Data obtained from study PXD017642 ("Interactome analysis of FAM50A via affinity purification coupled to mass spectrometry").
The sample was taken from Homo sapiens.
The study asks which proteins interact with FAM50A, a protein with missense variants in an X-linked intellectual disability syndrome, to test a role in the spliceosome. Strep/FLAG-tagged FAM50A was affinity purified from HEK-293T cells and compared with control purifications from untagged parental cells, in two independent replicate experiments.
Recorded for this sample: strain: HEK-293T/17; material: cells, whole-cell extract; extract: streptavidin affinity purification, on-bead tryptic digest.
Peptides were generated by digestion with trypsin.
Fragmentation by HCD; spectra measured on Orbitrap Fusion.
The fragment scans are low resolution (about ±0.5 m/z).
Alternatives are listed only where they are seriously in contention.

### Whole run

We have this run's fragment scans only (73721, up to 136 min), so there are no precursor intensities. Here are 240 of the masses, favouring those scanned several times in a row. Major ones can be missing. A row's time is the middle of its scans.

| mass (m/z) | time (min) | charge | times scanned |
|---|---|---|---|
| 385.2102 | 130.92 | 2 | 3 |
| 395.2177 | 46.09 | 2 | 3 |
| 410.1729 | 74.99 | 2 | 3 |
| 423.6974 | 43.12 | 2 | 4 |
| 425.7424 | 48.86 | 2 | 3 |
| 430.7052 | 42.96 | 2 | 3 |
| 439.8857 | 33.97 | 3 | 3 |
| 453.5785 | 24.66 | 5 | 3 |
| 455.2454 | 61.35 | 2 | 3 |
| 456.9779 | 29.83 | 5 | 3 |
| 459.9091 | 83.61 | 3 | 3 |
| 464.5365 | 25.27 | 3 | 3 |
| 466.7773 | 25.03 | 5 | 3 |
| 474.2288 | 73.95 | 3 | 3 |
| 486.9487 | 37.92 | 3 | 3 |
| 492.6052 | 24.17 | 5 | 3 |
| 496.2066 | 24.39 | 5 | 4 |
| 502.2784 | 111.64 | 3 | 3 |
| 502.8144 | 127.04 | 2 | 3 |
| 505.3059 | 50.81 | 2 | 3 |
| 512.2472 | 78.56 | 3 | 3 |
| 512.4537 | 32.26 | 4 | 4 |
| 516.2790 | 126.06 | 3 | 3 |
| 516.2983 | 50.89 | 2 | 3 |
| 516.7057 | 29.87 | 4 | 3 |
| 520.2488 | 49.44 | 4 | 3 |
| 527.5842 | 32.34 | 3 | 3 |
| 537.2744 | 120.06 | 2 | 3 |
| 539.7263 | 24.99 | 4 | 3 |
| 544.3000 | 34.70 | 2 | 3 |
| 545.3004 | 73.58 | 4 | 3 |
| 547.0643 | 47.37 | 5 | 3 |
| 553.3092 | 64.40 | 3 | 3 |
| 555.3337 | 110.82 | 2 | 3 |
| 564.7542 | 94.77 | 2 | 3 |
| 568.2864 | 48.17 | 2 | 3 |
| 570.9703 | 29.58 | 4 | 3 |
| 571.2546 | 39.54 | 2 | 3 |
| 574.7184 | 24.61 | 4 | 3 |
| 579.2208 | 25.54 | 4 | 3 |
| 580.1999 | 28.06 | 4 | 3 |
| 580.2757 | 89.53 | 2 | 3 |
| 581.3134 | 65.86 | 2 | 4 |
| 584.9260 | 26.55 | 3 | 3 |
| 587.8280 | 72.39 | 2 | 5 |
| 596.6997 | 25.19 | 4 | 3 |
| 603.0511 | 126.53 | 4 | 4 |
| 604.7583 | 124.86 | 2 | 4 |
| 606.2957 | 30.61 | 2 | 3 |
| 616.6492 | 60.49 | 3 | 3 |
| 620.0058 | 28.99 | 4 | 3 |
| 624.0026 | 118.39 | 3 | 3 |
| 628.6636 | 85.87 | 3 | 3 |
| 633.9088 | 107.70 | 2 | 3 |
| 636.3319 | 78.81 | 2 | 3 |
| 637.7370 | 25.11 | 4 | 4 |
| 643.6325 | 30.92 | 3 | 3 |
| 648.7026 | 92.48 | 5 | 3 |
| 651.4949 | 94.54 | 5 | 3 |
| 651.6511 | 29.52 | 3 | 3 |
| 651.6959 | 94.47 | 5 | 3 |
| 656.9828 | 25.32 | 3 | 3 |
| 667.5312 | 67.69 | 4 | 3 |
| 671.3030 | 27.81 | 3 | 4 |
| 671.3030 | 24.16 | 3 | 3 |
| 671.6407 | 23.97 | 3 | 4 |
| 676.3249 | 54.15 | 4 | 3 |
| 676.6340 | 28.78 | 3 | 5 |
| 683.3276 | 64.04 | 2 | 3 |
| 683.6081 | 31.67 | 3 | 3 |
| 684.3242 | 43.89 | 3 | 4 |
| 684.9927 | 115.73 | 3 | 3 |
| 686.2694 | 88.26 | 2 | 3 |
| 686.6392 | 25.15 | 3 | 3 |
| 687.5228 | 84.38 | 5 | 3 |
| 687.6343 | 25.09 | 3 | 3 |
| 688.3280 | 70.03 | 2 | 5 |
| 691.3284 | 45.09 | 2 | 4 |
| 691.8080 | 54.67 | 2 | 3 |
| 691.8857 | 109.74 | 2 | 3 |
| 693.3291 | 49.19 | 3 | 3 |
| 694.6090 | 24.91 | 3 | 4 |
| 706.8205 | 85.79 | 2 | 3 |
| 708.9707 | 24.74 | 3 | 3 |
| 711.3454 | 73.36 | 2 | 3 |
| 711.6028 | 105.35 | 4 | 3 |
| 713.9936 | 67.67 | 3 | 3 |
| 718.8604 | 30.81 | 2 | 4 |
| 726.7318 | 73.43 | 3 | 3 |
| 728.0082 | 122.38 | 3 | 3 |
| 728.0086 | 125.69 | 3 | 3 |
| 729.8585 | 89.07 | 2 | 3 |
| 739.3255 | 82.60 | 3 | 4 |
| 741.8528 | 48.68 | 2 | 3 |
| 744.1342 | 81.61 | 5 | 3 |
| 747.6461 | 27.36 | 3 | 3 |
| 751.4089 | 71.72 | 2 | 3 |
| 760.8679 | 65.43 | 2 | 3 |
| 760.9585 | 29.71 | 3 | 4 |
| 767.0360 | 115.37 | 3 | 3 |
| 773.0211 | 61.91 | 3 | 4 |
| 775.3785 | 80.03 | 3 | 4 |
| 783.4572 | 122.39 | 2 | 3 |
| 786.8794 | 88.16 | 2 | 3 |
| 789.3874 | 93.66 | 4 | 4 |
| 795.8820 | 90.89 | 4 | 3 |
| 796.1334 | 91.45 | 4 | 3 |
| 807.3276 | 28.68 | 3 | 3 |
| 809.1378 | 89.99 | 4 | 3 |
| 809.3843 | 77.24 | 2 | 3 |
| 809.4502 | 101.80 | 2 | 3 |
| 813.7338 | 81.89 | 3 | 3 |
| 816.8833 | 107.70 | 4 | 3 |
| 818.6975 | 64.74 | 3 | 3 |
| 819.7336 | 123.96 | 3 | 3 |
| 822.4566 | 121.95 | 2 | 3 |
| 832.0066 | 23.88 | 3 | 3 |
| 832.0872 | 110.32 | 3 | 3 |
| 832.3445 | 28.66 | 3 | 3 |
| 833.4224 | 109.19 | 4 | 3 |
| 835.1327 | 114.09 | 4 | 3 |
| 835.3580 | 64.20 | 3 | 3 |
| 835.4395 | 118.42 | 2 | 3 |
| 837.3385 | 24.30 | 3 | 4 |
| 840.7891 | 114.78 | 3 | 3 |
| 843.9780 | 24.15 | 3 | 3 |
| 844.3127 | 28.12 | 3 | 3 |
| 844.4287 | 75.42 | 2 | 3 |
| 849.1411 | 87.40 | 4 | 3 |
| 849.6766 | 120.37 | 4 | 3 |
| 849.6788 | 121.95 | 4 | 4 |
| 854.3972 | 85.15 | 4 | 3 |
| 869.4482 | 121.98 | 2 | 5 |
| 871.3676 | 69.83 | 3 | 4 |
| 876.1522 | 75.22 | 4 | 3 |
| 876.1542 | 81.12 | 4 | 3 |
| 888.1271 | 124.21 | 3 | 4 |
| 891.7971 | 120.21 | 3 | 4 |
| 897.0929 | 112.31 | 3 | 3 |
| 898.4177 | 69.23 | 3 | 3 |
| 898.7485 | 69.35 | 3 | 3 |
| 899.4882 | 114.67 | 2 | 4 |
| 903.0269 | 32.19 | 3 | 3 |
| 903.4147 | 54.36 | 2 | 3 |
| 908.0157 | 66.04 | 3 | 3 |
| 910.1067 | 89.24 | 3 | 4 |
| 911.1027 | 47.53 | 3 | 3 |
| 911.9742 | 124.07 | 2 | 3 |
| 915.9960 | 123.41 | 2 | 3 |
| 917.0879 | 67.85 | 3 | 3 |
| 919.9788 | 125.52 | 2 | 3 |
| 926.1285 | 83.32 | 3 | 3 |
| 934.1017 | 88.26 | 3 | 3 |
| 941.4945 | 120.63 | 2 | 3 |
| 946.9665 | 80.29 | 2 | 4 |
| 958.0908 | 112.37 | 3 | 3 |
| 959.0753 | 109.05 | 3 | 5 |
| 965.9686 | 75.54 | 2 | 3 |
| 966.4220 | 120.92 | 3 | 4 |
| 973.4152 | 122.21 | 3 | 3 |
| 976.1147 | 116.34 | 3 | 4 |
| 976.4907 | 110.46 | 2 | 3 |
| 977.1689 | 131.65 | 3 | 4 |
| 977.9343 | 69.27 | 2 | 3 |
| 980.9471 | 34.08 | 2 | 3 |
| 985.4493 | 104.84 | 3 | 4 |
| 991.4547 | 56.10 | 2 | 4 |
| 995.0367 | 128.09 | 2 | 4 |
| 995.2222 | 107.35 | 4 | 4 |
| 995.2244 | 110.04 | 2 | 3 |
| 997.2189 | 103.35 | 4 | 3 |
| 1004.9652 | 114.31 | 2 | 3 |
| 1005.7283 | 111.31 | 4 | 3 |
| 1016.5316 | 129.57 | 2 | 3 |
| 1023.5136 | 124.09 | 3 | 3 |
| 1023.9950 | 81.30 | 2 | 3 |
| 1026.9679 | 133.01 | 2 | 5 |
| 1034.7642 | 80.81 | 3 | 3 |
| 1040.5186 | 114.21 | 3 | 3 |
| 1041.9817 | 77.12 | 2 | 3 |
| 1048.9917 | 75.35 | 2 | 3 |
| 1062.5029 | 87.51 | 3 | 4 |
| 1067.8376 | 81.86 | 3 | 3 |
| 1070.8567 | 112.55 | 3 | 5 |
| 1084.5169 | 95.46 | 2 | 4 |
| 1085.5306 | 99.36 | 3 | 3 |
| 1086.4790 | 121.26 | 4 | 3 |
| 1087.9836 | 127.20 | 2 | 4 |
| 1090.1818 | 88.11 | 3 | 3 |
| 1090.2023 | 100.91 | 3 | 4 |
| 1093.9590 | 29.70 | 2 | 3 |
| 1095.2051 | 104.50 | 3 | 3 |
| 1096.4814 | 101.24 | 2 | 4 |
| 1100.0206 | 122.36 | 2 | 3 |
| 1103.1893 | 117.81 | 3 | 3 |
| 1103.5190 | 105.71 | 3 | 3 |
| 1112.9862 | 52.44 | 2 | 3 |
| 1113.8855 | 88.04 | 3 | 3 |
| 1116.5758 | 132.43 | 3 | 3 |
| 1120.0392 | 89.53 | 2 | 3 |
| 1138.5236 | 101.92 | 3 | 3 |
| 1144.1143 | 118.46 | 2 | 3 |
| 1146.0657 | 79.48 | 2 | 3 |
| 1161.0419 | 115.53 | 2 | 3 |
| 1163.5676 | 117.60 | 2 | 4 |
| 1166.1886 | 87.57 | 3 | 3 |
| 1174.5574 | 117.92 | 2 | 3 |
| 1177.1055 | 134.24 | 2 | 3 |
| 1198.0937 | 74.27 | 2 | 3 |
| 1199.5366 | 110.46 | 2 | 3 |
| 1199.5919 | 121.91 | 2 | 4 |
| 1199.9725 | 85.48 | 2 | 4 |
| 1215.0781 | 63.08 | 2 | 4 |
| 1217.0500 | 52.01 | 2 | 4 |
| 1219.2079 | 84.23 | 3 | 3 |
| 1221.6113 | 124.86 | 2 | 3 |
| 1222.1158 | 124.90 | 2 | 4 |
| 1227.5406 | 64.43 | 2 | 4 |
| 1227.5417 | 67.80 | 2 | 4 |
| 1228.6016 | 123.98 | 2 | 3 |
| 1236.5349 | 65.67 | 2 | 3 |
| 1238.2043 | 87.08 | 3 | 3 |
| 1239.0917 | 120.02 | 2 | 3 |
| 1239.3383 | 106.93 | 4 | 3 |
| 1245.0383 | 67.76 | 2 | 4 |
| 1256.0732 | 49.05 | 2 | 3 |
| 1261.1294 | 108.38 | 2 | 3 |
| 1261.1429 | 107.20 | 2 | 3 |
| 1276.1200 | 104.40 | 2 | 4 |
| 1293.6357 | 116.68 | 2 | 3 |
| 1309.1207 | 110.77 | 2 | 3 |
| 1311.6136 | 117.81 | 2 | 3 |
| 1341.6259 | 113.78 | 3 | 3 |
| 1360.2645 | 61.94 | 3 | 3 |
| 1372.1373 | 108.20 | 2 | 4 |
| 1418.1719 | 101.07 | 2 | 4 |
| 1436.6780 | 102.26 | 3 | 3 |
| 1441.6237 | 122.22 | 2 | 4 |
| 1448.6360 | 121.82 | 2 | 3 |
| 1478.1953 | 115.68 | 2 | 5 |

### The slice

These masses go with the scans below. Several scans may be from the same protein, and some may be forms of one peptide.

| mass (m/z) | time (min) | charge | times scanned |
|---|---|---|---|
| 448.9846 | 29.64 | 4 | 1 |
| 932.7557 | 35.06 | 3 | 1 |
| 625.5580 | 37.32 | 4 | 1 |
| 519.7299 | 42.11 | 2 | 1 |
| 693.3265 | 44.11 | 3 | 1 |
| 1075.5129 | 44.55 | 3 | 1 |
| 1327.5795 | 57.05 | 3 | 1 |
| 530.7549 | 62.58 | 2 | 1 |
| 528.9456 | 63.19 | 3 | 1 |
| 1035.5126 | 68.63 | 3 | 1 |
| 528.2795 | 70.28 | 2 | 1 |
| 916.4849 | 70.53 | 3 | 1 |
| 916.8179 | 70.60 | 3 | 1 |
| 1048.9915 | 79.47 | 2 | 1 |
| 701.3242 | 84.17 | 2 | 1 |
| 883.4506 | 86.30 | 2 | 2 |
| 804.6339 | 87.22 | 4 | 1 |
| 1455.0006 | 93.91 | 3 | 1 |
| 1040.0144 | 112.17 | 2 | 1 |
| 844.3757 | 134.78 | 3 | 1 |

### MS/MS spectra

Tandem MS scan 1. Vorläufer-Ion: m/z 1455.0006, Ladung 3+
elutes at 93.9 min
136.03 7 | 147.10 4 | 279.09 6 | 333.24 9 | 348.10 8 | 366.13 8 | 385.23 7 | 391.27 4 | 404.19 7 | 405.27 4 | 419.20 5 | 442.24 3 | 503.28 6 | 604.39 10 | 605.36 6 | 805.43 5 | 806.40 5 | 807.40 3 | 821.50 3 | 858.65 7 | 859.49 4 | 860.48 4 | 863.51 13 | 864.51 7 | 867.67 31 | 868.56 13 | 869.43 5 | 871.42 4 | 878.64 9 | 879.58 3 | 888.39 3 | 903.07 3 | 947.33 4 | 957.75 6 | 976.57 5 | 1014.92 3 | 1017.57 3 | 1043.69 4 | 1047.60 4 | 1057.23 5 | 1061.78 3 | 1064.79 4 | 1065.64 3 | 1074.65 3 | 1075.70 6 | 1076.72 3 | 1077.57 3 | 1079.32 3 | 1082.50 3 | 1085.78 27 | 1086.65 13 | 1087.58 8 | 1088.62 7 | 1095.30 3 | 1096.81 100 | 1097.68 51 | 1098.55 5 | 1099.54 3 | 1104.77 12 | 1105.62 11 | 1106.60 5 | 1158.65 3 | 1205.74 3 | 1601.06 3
Assignments: none
Rank 1: none found

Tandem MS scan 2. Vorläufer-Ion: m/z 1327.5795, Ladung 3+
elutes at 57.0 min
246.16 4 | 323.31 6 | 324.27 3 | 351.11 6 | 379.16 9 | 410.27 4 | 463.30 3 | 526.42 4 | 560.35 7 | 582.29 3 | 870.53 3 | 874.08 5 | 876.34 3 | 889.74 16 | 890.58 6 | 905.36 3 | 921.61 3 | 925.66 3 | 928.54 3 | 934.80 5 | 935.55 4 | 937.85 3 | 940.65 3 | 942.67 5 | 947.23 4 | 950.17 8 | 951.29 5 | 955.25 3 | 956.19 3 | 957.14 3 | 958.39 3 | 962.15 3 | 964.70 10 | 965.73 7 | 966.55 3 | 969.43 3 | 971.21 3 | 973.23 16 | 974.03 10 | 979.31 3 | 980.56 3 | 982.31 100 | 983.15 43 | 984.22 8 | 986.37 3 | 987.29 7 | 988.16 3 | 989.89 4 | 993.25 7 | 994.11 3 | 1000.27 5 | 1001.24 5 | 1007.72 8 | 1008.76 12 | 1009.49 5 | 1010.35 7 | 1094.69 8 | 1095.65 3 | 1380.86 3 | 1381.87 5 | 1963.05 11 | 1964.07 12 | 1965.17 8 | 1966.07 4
Assignments: none
Rank 1: unidentified

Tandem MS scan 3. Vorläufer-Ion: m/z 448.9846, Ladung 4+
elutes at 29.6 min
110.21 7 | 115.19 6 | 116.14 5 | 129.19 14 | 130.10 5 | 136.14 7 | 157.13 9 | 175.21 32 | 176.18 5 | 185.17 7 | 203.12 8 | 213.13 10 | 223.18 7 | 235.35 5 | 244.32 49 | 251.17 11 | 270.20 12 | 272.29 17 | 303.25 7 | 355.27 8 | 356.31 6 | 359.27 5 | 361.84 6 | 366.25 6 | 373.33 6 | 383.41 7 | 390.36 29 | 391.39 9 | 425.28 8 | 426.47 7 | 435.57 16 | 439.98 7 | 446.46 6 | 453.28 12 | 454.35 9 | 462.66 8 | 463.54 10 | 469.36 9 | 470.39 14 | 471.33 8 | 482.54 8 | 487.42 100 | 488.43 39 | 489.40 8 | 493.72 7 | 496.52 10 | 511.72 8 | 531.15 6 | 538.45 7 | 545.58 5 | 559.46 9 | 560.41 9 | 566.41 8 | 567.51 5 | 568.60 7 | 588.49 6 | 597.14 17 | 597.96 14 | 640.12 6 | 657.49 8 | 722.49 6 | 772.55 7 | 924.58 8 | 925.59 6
Assignments: y1 (175.21) | y2 (303.25) | y3 (390.36) | y4 (487.42) | y4^2 (244.32) | y6 (657.49) | y7 (772.55) | y8^2 (435.57) | b2 (203.12) | b4 (453.28) | b5 (566.41) | b8 (924.58) | y1-H2O (157.13) | y3-NH3 (373.33) | y4-H2O (469.36) | y4-NH3 (470.39) | b2-H2O (185.17) | a4 (425.28) | b8^2 or b13-H2O^3 (462.66) | imm(H) (110.21) | y3+i (391.39) | y4+i (488.43) | b8+i (925.59)
Rank 1: SDLHIKDDPDGIPSKR
How sure: secure, 99%
Source protein: Zinc finger MIZ domain-containing protein 1 (ZMIZ1, Q9ULJ6)

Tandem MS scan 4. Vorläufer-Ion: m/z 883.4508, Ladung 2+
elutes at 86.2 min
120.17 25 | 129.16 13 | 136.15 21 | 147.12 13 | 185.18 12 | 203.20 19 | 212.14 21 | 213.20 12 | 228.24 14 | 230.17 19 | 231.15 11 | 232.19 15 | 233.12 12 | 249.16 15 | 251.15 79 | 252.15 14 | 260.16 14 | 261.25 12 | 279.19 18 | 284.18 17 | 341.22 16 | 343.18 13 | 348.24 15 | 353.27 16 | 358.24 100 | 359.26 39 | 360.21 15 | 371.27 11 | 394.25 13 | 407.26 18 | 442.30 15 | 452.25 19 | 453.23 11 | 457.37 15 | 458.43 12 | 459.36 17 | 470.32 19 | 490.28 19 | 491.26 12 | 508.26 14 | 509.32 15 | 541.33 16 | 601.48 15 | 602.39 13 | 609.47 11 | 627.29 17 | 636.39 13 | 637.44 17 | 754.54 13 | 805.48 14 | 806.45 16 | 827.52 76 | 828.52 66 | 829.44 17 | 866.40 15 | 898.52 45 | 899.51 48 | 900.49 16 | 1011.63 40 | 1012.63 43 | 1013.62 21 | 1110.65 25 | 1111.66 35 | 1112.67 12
Assignments: y1 (147.12) | y2 (261.25) | y3 (358.24) | y4 (457.37) | y6 (601.48) | y8 (827.52) | y9 (898.52) | y10 (1011.63) | y11 (1110.65) | b2 (279.19) | b3 (407.26) | b4 (508.26) | b6 (754.54) | y1-H2O (129.16) | y3-NH3 (341.22) | b4-H2O (490.28) | b5-H2O (637.44) | a2 (251.15) | a5 (627.29)
Rank 1: FMQTFVLAPEGSVPNK via the M+1 peak
How sure: probable, 85%
Not ruled out: another sequence or form (outside chance, 15%)
Source protein: Ras GTPase-activating protein-binding protein 2 (G3BP2, Q9UN86)

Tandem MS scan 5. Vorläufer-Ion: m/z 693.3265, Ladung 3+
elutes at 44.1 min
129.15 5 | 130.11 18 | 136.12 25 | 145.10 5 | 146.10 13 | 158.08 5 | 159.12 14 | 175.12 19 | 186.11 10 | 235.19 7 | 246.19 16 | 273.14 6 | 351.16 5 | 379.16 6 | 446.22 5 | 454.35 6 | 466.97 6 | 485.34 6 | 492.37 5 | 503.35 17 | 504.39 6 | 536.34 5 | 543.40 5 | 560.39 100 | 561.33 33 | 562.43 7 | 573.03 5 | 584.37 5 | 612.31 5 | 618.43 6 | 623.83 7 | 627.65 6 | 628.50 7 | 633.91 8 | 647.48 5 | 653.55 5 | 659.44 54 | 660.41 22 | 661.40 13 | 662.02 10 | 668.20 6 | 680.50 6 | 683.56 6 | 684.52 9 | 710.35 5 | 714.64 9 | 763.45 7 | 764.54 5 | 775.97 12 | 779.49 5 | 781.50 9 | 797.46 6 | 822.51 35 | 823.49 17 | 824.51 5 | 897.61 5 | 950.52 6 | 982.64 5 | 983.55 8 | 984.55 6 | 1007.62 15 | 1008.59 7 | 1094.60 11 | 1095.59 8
Assignments: y1 (175.12) | y7 (822.51) | y8 (950.52) | y9 (1007.62) | y10^2 (573.03) | y1-NH3 (158.08) | y7+i (823.49) | y9+i (1008.59)
Rank 1: EKPCECNEHGKAFRVSSR via the M+1 peak
How sure: uncertain, 40%
Not ruled out: another sequence or form (uncertain, 60%)
Source protein: Zinc finger protein 880 (ZNF880, Q6PDB4), if the peptide is right

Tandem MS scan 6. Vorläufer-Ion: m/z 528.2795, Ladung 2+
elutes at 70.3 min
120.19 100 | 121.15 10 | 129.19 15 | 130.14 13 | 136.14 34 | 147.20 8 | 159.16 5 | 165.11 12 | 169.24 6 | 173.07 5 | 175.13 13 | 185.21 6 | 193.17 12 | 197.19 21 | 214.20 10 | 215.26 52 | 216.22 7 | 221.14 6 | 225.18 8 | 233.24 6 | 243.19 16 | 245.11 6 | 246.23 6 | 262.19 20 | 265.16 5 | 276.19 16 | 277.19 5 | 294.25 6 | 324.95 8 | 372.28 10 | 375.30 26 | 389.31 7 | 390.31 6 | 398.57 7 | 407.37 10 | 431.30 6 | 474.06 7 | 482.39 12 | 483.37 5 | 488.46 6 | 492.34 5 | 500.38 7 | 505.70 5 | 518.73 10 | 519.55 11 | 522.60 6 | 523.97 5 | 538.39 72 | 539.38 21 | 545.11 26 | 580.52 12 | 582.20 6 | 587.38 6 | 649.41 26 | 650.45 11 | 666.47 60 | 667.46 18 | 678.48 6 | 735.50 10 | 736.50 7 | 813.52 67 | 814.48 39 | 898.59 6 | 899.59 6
Assignments: y1 (175.13) | y2 (262.19) | y3 (375.30) | y4 (538.39) | y5 (666.47) | y6 (813.52) | y6^2 (407.37) | b2 (243.19) | b3 (390.31) | y2-NH3 (245.11) | y5-NH3 (649.41) | b2-H2O (225.18) | b3-H2O (372.28) | b4-H2O (500.38) | a2 (215.26) | precursor-H2O^2 (519.55) | imm(F) (120.19) | imm(Y) (136.14) | y4+i (539.38) | y5-NH3+i (650.45) | y5+i (667.46) | y6+i (814.48)
Rank 1: ELFQYISR
How sure: secure, 99%
Source protein: Intraflagellar transport protein 46 homolog (IFT46, Q9NQC8)

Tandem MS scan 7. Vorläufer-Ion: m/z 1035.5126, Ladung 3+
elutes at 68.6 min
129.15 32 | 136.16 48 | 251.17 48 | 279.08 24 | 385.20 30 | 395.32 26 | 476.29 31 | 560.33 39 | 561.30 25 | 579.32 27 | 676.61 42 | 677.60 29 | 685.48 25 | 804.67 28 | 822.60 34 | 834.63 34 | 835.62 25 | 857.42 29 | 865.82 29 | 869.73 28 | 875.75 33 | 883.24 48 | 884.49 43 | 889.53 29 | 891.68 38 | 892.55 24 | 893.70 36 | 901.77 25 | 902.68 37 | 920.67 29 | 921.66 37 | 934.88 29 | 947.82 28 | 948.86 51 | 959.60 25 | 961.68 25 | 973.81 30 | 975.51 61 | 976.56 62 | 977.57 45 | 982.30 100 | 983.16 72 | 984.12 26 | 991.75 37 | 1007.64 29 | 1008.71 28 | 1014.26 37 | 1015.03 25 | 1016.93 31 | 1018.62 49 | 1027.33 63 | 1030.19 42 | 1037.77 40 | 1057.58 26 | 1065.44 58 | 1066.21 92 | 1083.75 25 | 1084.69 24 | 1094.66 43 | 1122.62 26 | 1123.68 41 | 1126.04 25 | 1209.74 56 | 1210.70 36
Assignments: y4 (476.29) | y6 (676.61) | y9 (921.66) | y11 (1122.62) | y12 (1209.74) | y20^2 (1016.93) | y21^2 (1065.44) | b5 (579.32) | b7 (804.67) | b9 (975.51) | b13^2 (685.48) | b17^2 (891.68) | b19^2 (991.75) | y1-H2O (129.15) | y20-H2O^2 (1007.64) | y8 or b16^2 (834.63) | imm(Y) (136.16) | y12+i (1210.70)
Rank 1: TGQEYKPGNPPAEIGQNISSNSSASILESK via the M+1 peak
How sure: favoured, 65%
Not ruled out: TGQEYKPGNPPAEIGQNISSN(+0.98)SSASILESK (outside chance, 20%); another sequence or form (outside chance, 15%)
Source protein: Bifunctional glutamate/proline--tRNA ligase (EPRS1, P07814)

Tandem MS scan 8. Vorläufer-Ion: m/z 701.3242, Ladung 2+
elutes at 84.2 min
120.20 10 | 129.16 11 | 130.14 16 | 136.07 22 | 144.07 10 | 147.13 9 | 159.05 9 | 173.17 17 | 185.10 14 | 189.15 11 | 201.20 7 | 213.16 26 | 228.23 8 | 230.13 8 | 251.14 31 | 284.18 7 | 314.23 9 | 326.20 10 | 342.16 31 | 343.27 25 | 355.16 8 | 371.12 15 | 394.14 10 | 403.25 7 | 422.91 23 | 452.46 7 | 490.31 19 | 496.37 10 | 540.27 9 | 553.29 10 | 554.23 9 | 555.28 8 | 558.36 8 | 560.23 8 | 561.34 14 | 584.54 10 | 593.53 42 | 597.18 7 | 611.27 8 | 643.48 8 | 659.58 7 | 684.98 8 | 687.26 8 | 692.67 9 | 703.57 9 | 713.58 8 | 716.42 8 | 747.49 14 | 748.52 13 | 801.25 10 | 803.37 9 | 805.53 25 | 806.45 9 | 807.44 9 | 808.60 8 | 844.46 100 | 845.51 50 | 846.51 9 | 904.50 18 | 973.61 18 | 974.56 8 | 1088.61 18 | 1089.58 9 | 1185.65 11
Assignments: y3 (343.27) | y4 (490.31) | y5 (561.34) | y6 (747.49) | y7 (844.46) | y7^2 (422.91) | y8 (973.61) | y9 (1088.61) | y10 (1185.65) | y10^2 (593.53) | b3 (314.23) | b5 (558.36) | y2-H2O (228.23) | y3-NH3 (326.20) | b5-H2O (540.27) | a2 (189.15) | precursor-H2O^2 (692.67) | imm(F) (120.20) | imm(W) (159.05) | y7+i (845.51) | y8+i (974.56) | y9+i (1089.58)
Rank 1: DTPDEPWAFPAR
How sure: secure, 99%
Source protein: Staphylococcal nuclease domain-containing protein 1 (SND1, Q7KZF4)

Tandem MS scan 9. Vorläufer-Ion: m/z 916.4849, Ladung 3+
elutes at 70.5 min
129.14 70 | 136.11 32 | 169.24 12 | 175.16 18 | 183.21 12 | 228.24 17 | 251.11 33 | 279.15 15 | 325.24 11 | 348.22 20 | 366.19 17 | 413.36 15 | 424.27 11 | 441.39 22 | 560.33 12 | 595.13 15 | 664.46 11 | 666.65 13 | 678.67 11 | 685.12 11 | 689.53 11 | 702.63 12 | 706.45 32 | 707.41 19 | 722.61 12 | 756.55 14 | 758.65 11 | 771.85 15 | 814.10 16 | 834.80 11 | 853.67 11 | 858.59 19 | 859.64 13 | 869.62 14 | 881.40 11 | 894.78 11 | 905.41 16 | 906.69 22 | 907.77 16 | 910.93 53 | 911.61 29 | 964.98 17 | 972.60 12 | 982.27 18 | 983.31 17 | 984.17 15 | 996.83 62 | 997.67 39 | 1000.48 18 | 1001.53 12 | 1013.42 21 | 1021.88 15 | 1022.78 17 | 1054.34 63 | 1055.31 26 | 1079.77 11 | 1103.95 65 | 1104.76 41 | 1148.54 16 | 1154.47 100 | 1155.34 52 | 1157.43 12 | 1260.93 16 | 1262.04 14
Assignments: y1 (175.16) | y6 (706.45) | y8 (906.69) | y18^2 (996.83) | y19^2 (1054.34) | y20^2 (1103.95) | y21^2 (1154.47) | y23^2 (1260.93) | b2 (228.24) | b4 (441.39) | b7 (756.55) | b10^2 (595.13) | b13^2 (722.61) | b19^2 (1021.88) | b3-NH3 (325.24) | b4-NH3 (424.27) | a4 (413.36) | y16^2 or b24^3 (858.59) | precursor-H2O^3 (910.93) | imm(Y) (136.11) | y6+i (707.41) | y8+i (907.77)
Rank 1: KVNVTVDYIRPASPATETVPAFSER
How sure: secure, 99%
Source protein: Staphylococcal nuclease domain-containing protein 1 (SND1, Q7KZF4)

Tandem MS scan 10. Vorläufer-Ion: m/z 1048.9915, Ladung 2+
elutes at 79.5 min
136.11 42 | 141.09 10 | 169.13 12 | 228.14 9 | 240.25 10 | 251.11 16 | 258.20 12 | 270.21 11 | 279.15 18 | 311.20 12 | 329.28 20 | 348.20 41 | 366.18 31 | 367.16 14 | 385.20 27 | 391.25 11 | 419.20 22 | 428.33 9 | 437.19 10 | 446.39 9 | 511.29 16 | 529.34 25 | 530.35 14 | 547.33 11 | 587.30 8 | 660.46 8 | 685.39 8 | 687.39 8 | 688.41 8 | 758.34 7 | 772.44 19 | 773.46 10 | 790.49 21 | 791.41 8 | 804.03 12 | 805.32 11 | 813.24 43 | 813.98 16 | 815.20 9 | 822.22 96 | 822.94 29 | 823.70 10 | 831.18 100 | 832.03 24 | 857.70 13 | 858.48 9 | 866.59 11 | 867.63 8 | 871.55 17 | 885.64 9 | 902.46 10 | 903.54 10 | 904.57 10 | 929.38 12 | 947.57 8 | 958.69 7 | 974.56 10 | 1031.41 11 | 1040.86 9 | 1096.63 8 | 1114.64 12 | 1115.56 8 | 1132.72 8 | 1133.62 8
Assignments: none
Rank 1: unknown

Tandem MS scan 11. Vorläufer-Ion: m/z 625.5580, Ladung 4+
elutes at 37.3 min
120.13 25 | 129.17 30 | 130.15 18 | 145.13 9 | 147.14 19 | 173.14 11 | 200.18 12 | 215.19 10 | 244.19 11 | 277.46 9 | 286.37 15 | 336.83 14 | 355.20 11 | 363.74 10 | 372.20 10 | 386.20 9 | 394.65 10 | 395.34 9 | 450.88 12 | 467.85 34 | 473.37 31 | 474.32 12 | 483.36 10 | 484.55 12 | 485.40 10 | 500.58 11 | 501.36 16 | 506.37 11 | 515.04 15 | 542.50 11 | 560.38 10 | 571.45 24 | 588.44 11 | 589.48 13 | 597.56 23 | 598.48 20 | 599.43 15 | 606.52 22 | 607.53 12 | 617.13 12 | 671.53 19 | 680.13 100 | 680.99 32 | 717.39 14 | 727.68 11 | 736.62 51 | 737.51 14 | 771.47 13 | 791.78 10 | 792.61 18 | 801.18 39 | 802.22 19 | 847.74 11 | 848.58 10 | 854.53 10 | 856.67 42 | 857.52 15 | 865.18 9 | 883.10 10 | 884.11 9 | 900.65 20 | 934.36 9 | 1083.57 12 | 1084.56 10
Assignments: y1 (147.14) | y5 (473.37) | y6 (588.44) | y7 (717.39) | y8 (854.53) | y10 (1083.57) | y10^2 (542.50) | y11^2 (606.52) | y12^2 (680.13) | y13^2 (736.62) | y14^2 (801.18) | y15^2 (865.18) | y16^2 (900.65) | b3 (372.20) | b7 (771.47) | b9^2 (515.04) | y2-H2O (200.18) | b3-NH3 (355.20) | b4-NH3 (483.36) | b15-H2O^2 (883.10) | y1-H2O or b2^2 (129.17) | imm(F) (120.13) | y5+i (474.32) | y10+i (1084.56)
Rank 1: KKDQVTAQEIFQDNHEDGPTAK
How sure: secure, 99%
Source protein: X-ray repair cross-complementing protein 5 (XRCC5, P13010)

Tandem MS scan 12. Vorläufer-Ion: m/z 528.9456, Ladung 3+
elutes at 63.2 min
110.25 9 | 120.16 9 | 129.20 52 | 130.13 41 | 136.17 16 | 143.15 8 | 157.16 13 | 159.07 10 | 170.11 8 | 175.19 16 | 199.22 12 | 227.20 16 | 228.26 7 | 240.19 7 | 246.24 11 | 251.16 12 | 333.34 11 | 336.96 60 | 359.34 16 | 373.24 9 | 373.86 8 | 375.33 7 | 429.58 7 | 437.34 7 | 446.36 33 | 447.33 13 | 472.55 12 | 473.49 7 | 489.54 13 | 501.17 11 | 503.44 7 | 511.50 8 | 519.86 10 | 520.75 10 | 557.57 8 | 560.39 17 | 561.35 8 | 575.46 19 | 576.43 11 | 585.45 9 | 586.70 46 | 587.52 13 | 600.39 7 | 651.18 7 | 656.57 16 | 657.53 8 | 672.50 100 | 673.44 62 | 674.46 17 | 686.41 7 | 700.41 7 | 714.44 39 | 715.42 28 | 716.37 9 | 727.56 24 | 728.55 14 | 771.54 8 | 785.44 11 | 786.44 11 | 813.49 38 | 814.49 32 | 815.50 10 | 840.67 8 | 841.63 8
Assignments: y1 (175.19) | y3 (375.33) | y6 (686.41) | y10^2 (557.57) | b2 (227.20) | y1-H2O (157.16) | a2 (199.22)
Rank 1: EPGTSNSLLVPDSLR
How sure: probable, 95%
Source protein: Transducin-like enhancer protein 1 (TLE1, Q04724)

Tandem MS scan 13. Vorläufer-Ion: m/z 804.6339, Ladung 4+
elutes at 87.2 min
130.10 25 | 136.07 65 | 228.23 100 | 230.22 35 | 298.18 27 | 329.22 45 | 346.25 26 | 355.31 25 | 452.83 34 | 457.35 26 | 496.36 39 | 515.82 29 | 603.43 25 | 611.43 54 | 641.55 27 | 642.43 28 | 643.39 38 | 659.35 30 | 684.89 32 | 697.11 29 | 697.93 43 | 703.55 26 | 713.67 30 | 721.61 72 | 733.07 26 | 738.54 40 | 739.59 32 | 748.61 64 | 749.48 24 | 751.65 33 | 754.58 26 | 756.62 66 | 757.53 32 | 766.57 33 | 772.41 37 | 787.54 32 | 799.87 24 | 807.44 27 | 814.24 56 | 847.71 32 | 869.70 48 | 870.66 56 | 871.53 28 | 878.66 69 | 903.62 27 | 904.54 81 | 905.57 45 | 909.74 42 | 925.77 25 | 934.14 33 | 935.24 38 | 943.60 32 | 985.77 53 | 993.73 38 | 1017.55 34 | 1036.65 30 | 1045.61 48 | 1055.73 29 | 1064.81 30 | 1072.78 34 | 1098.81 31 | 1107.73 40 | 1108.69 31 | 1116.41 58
Assignments: none
Rank 1: unassigned

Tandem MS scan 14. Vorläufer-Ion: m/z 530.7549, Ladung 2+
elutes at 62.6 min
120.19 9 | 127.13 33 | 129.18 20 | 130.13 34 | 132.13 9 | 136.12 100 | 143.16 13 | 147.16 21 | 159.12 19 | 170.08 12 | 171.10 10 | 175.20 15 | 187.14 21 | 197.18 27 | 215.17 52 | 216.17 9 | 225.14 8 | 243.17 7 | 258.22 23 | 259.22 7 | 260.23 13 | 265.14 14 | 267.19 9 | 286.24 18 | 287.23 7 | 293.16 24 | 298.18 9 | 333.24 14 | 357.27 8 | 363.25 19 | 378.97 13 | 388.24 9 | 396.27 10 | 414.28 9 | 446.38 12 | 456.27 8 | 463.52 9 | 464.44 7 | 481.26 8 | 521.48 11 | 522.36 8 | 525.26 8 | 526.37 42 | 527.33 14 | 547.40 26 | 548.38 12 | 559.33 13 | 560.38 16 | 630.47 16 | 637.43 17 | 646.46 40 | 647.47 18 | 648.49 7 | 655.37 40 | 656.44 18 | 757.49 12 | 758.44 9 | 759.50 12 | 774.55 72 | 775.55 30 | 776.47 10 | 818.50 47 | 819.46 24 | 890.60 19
Assignments: y1 (147.16) | y2 (260.23) | y3 (363.25) | y4 (526.37) | y5 (655.37) | y6 (818.50) | b2 (243.17) | y1-H2O (129.18) | y1-NH3 (130.13) | b2-H2O (225.14) | b3-H2O (388.24) | a2 (215.17) | imm(Y) (136.12) | y4+i (527.33) | y5+i (656.44) | y6+i (819.46)
Rank 1: ELYEYCIK
How sure: probable, 90%
Source protein: Protein BUD31 homolog (BUD31, P41223)

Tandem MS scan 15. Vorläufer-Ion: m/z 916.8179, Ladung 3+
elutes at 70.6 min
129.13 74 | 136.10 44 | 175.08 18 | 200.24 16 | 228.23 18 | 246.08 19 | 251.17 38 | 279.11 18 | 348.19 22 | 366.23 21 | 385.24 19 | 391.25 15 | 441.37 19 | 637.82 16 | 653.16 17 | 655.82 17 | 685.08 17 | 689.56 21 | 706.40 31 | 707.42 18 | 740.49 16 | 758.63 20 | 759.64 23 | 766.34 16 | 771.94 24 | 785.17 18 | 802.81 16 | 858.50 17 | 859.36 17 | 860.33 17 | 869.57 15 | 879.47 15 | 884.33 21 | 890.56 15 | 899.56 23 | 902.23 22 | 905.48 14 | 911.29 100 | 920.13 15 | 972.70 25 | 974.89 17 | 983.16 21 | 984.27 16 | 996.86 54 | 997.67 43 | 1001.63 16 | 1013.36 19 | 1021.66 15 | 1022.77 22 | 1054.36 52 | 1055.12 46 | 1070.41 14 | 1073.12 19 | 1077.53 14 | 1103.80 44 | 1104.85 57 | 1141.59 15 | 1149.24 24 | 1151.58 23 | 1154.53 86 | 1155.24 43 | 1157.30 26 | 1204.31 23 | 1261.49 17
Assignments: y1 (175.08) | y3 (391.25) | y6 (706.40) | y12^2 (653.16) | y18^2 (996.86) | y19^2 (1054.36) | y20^2 (1103.80) | y21^2 (1154.53) | b2 (228.23) | b4 (441.37) | b19^2 (1021.66) | b20^2 (1070.41) | a2 (200.24) | y16^2 or b24^3 (858.50) | imm(Y) (136.10) | y6+i (707.42)
Rank 1: KVNVTVDYIRPASPATETVPAFSER via the M+1 peak
How sure: probable, 85%
Not ruled out: another sequence or form (outside chance, 15%)
Source protein: Staphylococcal nuclease domain-containing protein 1 (SND1, Q7KZF4)

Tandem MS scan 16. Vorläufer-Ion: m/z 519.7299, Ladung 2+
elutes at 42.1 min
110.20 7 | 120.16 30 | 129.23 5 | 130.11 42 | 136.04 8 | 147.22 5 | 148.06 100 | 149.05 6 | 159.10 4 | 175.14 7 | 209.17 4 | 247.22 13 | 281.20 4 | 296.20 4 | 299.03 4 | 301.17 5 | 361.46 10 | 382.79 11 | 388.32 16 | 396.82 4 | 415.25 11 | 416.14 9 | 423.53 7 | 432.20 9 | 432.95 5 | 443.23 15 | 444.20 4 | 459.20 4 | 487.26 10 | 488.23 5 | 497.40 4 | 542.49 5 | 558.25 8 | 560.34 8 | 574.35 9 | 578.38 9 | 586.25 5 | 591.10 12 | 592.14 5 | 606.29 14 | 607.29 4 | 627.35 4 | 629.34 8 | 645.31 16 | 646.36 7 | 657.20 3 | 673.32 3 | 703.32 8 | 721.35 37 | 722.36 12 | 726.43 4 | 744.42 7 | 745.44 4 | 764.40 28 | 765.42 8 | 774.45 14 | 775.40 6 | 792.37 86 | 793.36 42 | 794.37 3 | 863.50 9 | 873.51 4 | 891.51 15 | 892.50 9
Assignments: y1 (147.22) | y5 (606.29) | y6 (721.35) | y6^2 (361.46) | y7 (792.37) | y7^2 (396.82) | y8 (891.51) | b2 (247.22) | y1-H2O (129.23) | y1-NH3 (130.11) | y6-H2O (703.32) | y7-H2O (774.45) | y8-H2O (873.51) | b4-H2O (415.25) | a1 (120.16) | y5+i (607.29) | y6+i (722.36) | y7+i (793.36)
Rank 1: M[+15.9949]VADECLNK
How sure: probable, 90%
Source protein: Huntingtin (HTT, P42858)

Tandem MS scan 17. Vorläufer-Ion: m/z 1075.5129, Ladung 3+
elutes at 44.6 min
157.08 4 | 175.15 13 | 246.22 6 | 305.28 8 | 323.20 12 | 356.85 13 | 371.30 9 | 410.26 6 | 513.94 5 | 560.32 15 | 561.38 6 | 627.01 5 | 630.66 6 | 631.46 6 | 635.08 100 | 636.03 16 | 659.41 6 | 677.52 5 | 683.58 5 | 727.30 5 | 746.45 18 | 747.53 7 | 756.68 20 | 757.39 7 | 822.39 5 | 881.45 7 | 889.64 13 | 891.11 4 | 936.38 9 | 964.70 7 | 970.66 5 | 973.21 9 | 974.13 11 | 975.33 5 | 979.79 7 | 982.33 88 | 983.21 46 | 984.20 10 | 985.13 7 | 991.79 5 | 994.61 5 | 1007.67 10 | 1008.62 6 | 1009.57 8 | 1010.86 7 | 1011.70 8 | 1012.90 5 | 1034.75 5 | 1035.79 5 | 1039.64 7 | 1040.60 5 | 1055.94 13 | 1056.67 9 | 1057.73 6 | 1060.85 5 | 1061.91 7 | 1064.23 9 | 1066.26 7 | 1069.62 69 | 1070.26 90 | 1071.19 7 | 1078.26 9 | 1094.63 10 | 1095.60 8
Assignments: y1 (175.15) | y3 (371.30) | y6^2 (356.85) | y10^2 (513.94) | y12^2 (635.08) | y15^2 (756.68) | y18^2 (936.38) | b6 (746.45) | b9 (1039.64) | b12^2 (677.52) | b19^2 (1035.79) | y10-NH3 (1009.57) | precursor-H2O^3 (1069.62) | b6+i (747.53) | b9+i (1040.60)
Rank 1: RPQYSNPPVQGEVMEGADNQGAGEQGRPVR via the M+1 peak
How sure: uncertain, 55%
Not ruled out: RPQYSNPPVQGEVMEGADN(+0.98)QGAGEQGRPVR (outside chance, 15%); RPQYSNPPVQGEVMEGADNQ(+0.98)GAGEQGRPVR (outside chance, 10%); another sequence or form (outside chance, 20%)
Source protein: Y-box-binding protein 1 (YBX1, P67809), if the peptide is right

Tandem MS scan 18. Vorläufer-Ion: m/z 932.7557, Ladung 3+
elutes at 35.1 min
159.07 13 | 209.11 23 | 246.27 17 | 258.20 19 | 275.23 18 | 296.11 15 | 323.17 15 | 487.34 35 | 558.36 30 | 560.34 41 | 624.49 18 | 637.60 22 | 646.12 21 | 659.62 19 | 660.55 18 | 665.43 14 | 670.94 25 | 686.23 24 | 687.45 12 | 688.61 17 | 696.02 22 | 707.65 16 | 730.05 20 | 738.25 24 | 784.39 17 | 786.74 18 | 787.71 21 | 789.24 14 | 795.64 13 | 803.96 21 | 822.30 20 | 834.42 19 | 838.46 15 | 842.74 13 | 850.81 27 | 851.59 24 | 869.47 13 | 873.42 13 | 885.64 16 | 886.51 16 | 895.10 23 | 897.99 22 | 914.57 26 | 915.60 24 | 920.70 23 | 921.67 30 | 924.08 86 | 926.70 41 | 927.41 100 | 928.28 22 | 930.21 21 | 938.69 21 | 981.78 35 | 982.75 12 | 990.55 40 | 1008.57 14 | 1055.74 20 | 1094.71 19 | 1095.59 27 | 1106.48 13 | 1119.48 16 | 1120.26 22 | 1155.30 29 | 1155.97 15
Assignments: y2 (275.23) | y4 (487.34) | y5 (558.36) | y6 (687.45) | y7 (834.42) | y9 (1008.57) | y10 (1095.59) | y17^2 (938.69) | y19^2 (1055.74) | b11^2 (637.60) | b13^2 (730.05) | b17^2 (930.21) | b18^2 (981.78) | b20^2 (1119.48) | b21^2 (1155.30) | y2-NH3 (258.20) | y9-H2O (990.55) | b16-H2O^2 (885.64) | precursor-H2O^3 (926.70)
Rank 1: SVEDVRPHHTDANNQSACFEAPDQK via the M+1 peak
How sure: probable, 85%
Not ruled out: another sequence or form (outside chance, 15%)
Source protein: Protein PRRC2C (PRRC2C, Q9Y520)

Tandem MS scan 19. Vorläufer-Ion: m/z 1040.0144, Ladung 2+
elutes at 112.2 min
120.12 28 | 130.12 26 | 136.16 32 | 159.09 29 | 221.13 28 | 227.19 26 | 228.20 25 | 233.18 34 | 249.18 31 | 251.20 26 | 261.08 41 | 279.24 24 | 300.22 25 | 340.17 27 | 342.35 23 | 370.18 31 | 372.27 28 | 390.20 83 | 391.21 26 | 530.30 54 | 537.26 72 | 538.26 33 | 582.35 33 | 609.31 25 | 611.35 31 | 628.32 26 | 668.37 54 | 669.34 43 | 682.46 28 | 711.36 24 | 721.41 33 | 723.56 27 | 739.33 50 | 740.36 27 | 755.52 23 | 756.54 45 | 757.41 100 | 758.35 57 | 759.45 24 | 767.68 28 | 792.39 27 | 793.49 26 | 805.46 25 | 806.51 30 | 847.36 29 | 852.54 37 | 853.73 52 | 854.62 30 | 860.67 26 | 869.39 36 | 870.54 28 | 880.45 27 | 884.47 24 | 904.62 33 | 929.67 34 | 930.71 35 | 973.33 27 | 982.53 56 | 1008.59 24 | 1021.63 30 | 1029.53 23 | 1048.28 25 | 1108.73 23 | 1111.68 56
Assignments: none
Rank 1: not identified

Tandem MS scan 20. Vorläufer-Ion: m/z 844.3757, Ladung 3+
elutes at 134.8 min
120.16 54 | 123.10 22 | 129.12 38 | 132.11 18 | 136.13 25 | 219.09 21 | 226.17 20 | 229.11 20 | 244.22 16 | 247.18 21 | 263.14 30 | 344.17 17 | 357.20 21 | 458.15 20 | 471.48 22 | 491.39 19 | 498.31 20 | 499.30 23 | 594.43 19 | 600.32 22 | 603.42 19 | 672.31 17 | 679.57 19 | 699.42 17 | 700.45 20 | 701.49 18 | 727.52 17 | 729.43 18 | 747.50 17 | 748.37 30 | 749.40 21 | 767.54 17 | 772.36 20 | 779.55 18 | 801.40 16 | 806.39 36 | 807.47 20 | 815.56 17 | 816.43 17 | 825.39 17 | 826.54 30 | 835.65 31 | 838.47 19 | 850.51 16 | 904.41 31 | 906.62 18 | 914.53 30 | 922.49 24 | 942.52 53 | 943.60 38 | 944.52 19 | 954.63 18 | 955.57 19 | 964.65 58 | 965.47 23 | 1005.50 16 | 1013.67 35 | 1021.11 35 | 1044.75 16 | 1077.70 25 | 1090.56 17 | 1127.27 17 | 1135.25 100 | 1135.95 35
Assignments: y1 (132.11) | y2 (263.14) | y4 (491.39) | y8 (955.57) | b2 (244.22) | b6 (600.32) | b8 (772.36) | b10 (942.52) | b19^2 (964.65) | b20^2 (1021.11) | b21^2 (1077.70) | b22^2 (1135.25) | b2-H2O (226.17) | b9-H2O (825.39) | a10 (914.53) | imm(F) (120.16) | b10+i (943.60)
Rank 1: DKPSGDTAAVFEEGGDVDDLLDMI with a sodium ion in place of a proton (+21.982 Da) (unlocalised)
How sure: probable, 90%
Source protein: X-ray repair cross-complementing protein 5 (XRCC5, P13010)

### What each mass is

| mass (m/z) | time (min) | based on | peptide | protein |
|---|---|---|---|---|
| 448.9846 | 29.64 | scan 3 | SDLHIKDDPDGIPSKR | ZMIZ1 |
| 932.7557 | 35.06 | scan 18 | SVEDVRPHHTDANNQSACFEAPDQK via the M+1 peak | PRRC2C |
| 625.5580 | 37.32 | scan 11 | KKDQVTAQEIFQDNHEDGPTAK | XRCC5 |
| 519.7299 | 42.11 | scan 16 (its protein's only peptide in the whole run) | M[+15.9949]VADECLNK | HTT (rests on one peptide) |
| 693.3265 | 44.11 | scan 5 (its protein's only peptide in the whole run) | EKPCECNEHGKAFRVSSR via the M+1 peak (only a guess) | ZNF880, if the peptide is right (rests on one peptide) |
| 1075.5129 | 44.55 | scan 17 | RPQYSNPPVQGEVMEGADNQGAGEQGRPVR via the M+1 peak (uncertain) | YBX1, if the peptide is right |
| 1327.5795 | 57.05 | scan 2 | unknown | - |
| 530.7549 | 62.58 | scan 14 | ELYEYCIK | BUD31 |
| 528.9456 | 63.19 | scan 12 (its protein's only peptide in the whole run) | EPGTSNSLLVPDSLR | TLE1 (rests on one peptide) |
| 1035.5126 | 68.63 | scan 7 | TGQEYKPGNPPAEIGQNISSNSSASILESK via the M+1 peak (modification uncertain) | EPRS1 |
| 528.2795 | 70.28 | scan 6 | ELFQYISR | IFT46 |
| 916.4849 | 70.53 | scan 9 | KVNVTVDYIRPASPATETVPAFSER | SND1 |
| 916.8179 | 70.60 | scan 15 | KVNVTVDYIRPASPATETVPAFSER via the M+1 peak | SND1 |
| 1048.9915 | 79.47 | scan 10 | unknown | - |
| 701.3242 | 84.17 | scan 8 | DTPDEPWAFPAR | SND1 |
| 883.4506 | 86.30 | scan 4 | FMQTFVLAPEGSVPNK via the M+1 peak | G3BP2 |
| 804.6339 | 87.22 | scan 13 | unknown | - |
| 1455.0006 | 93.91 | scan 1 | unknown | - |
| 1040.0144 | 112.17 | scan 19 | unknown | - |
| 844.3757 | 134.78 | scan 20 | DKPSGDTAAVFEEGGDVDDLLDMI plus a sodium ion in place of a proton (+21.982 Da), site not determined | XRCC5 |

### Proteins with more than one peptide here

- Scans 8, 9 and 15: 2 peptides of Staphylococcal nuclease domain-containing protein 1 (SND1, Q7KZF4). These scans cover residues 72-83 and 414-438 of its 910 residues.
- Scans 11 and 20: 2 peptides of X-ray repair cross-complementing protein 5 (XRCC5, P13010). These scans cover residues 544-565 and 709-732 of its 732 residues.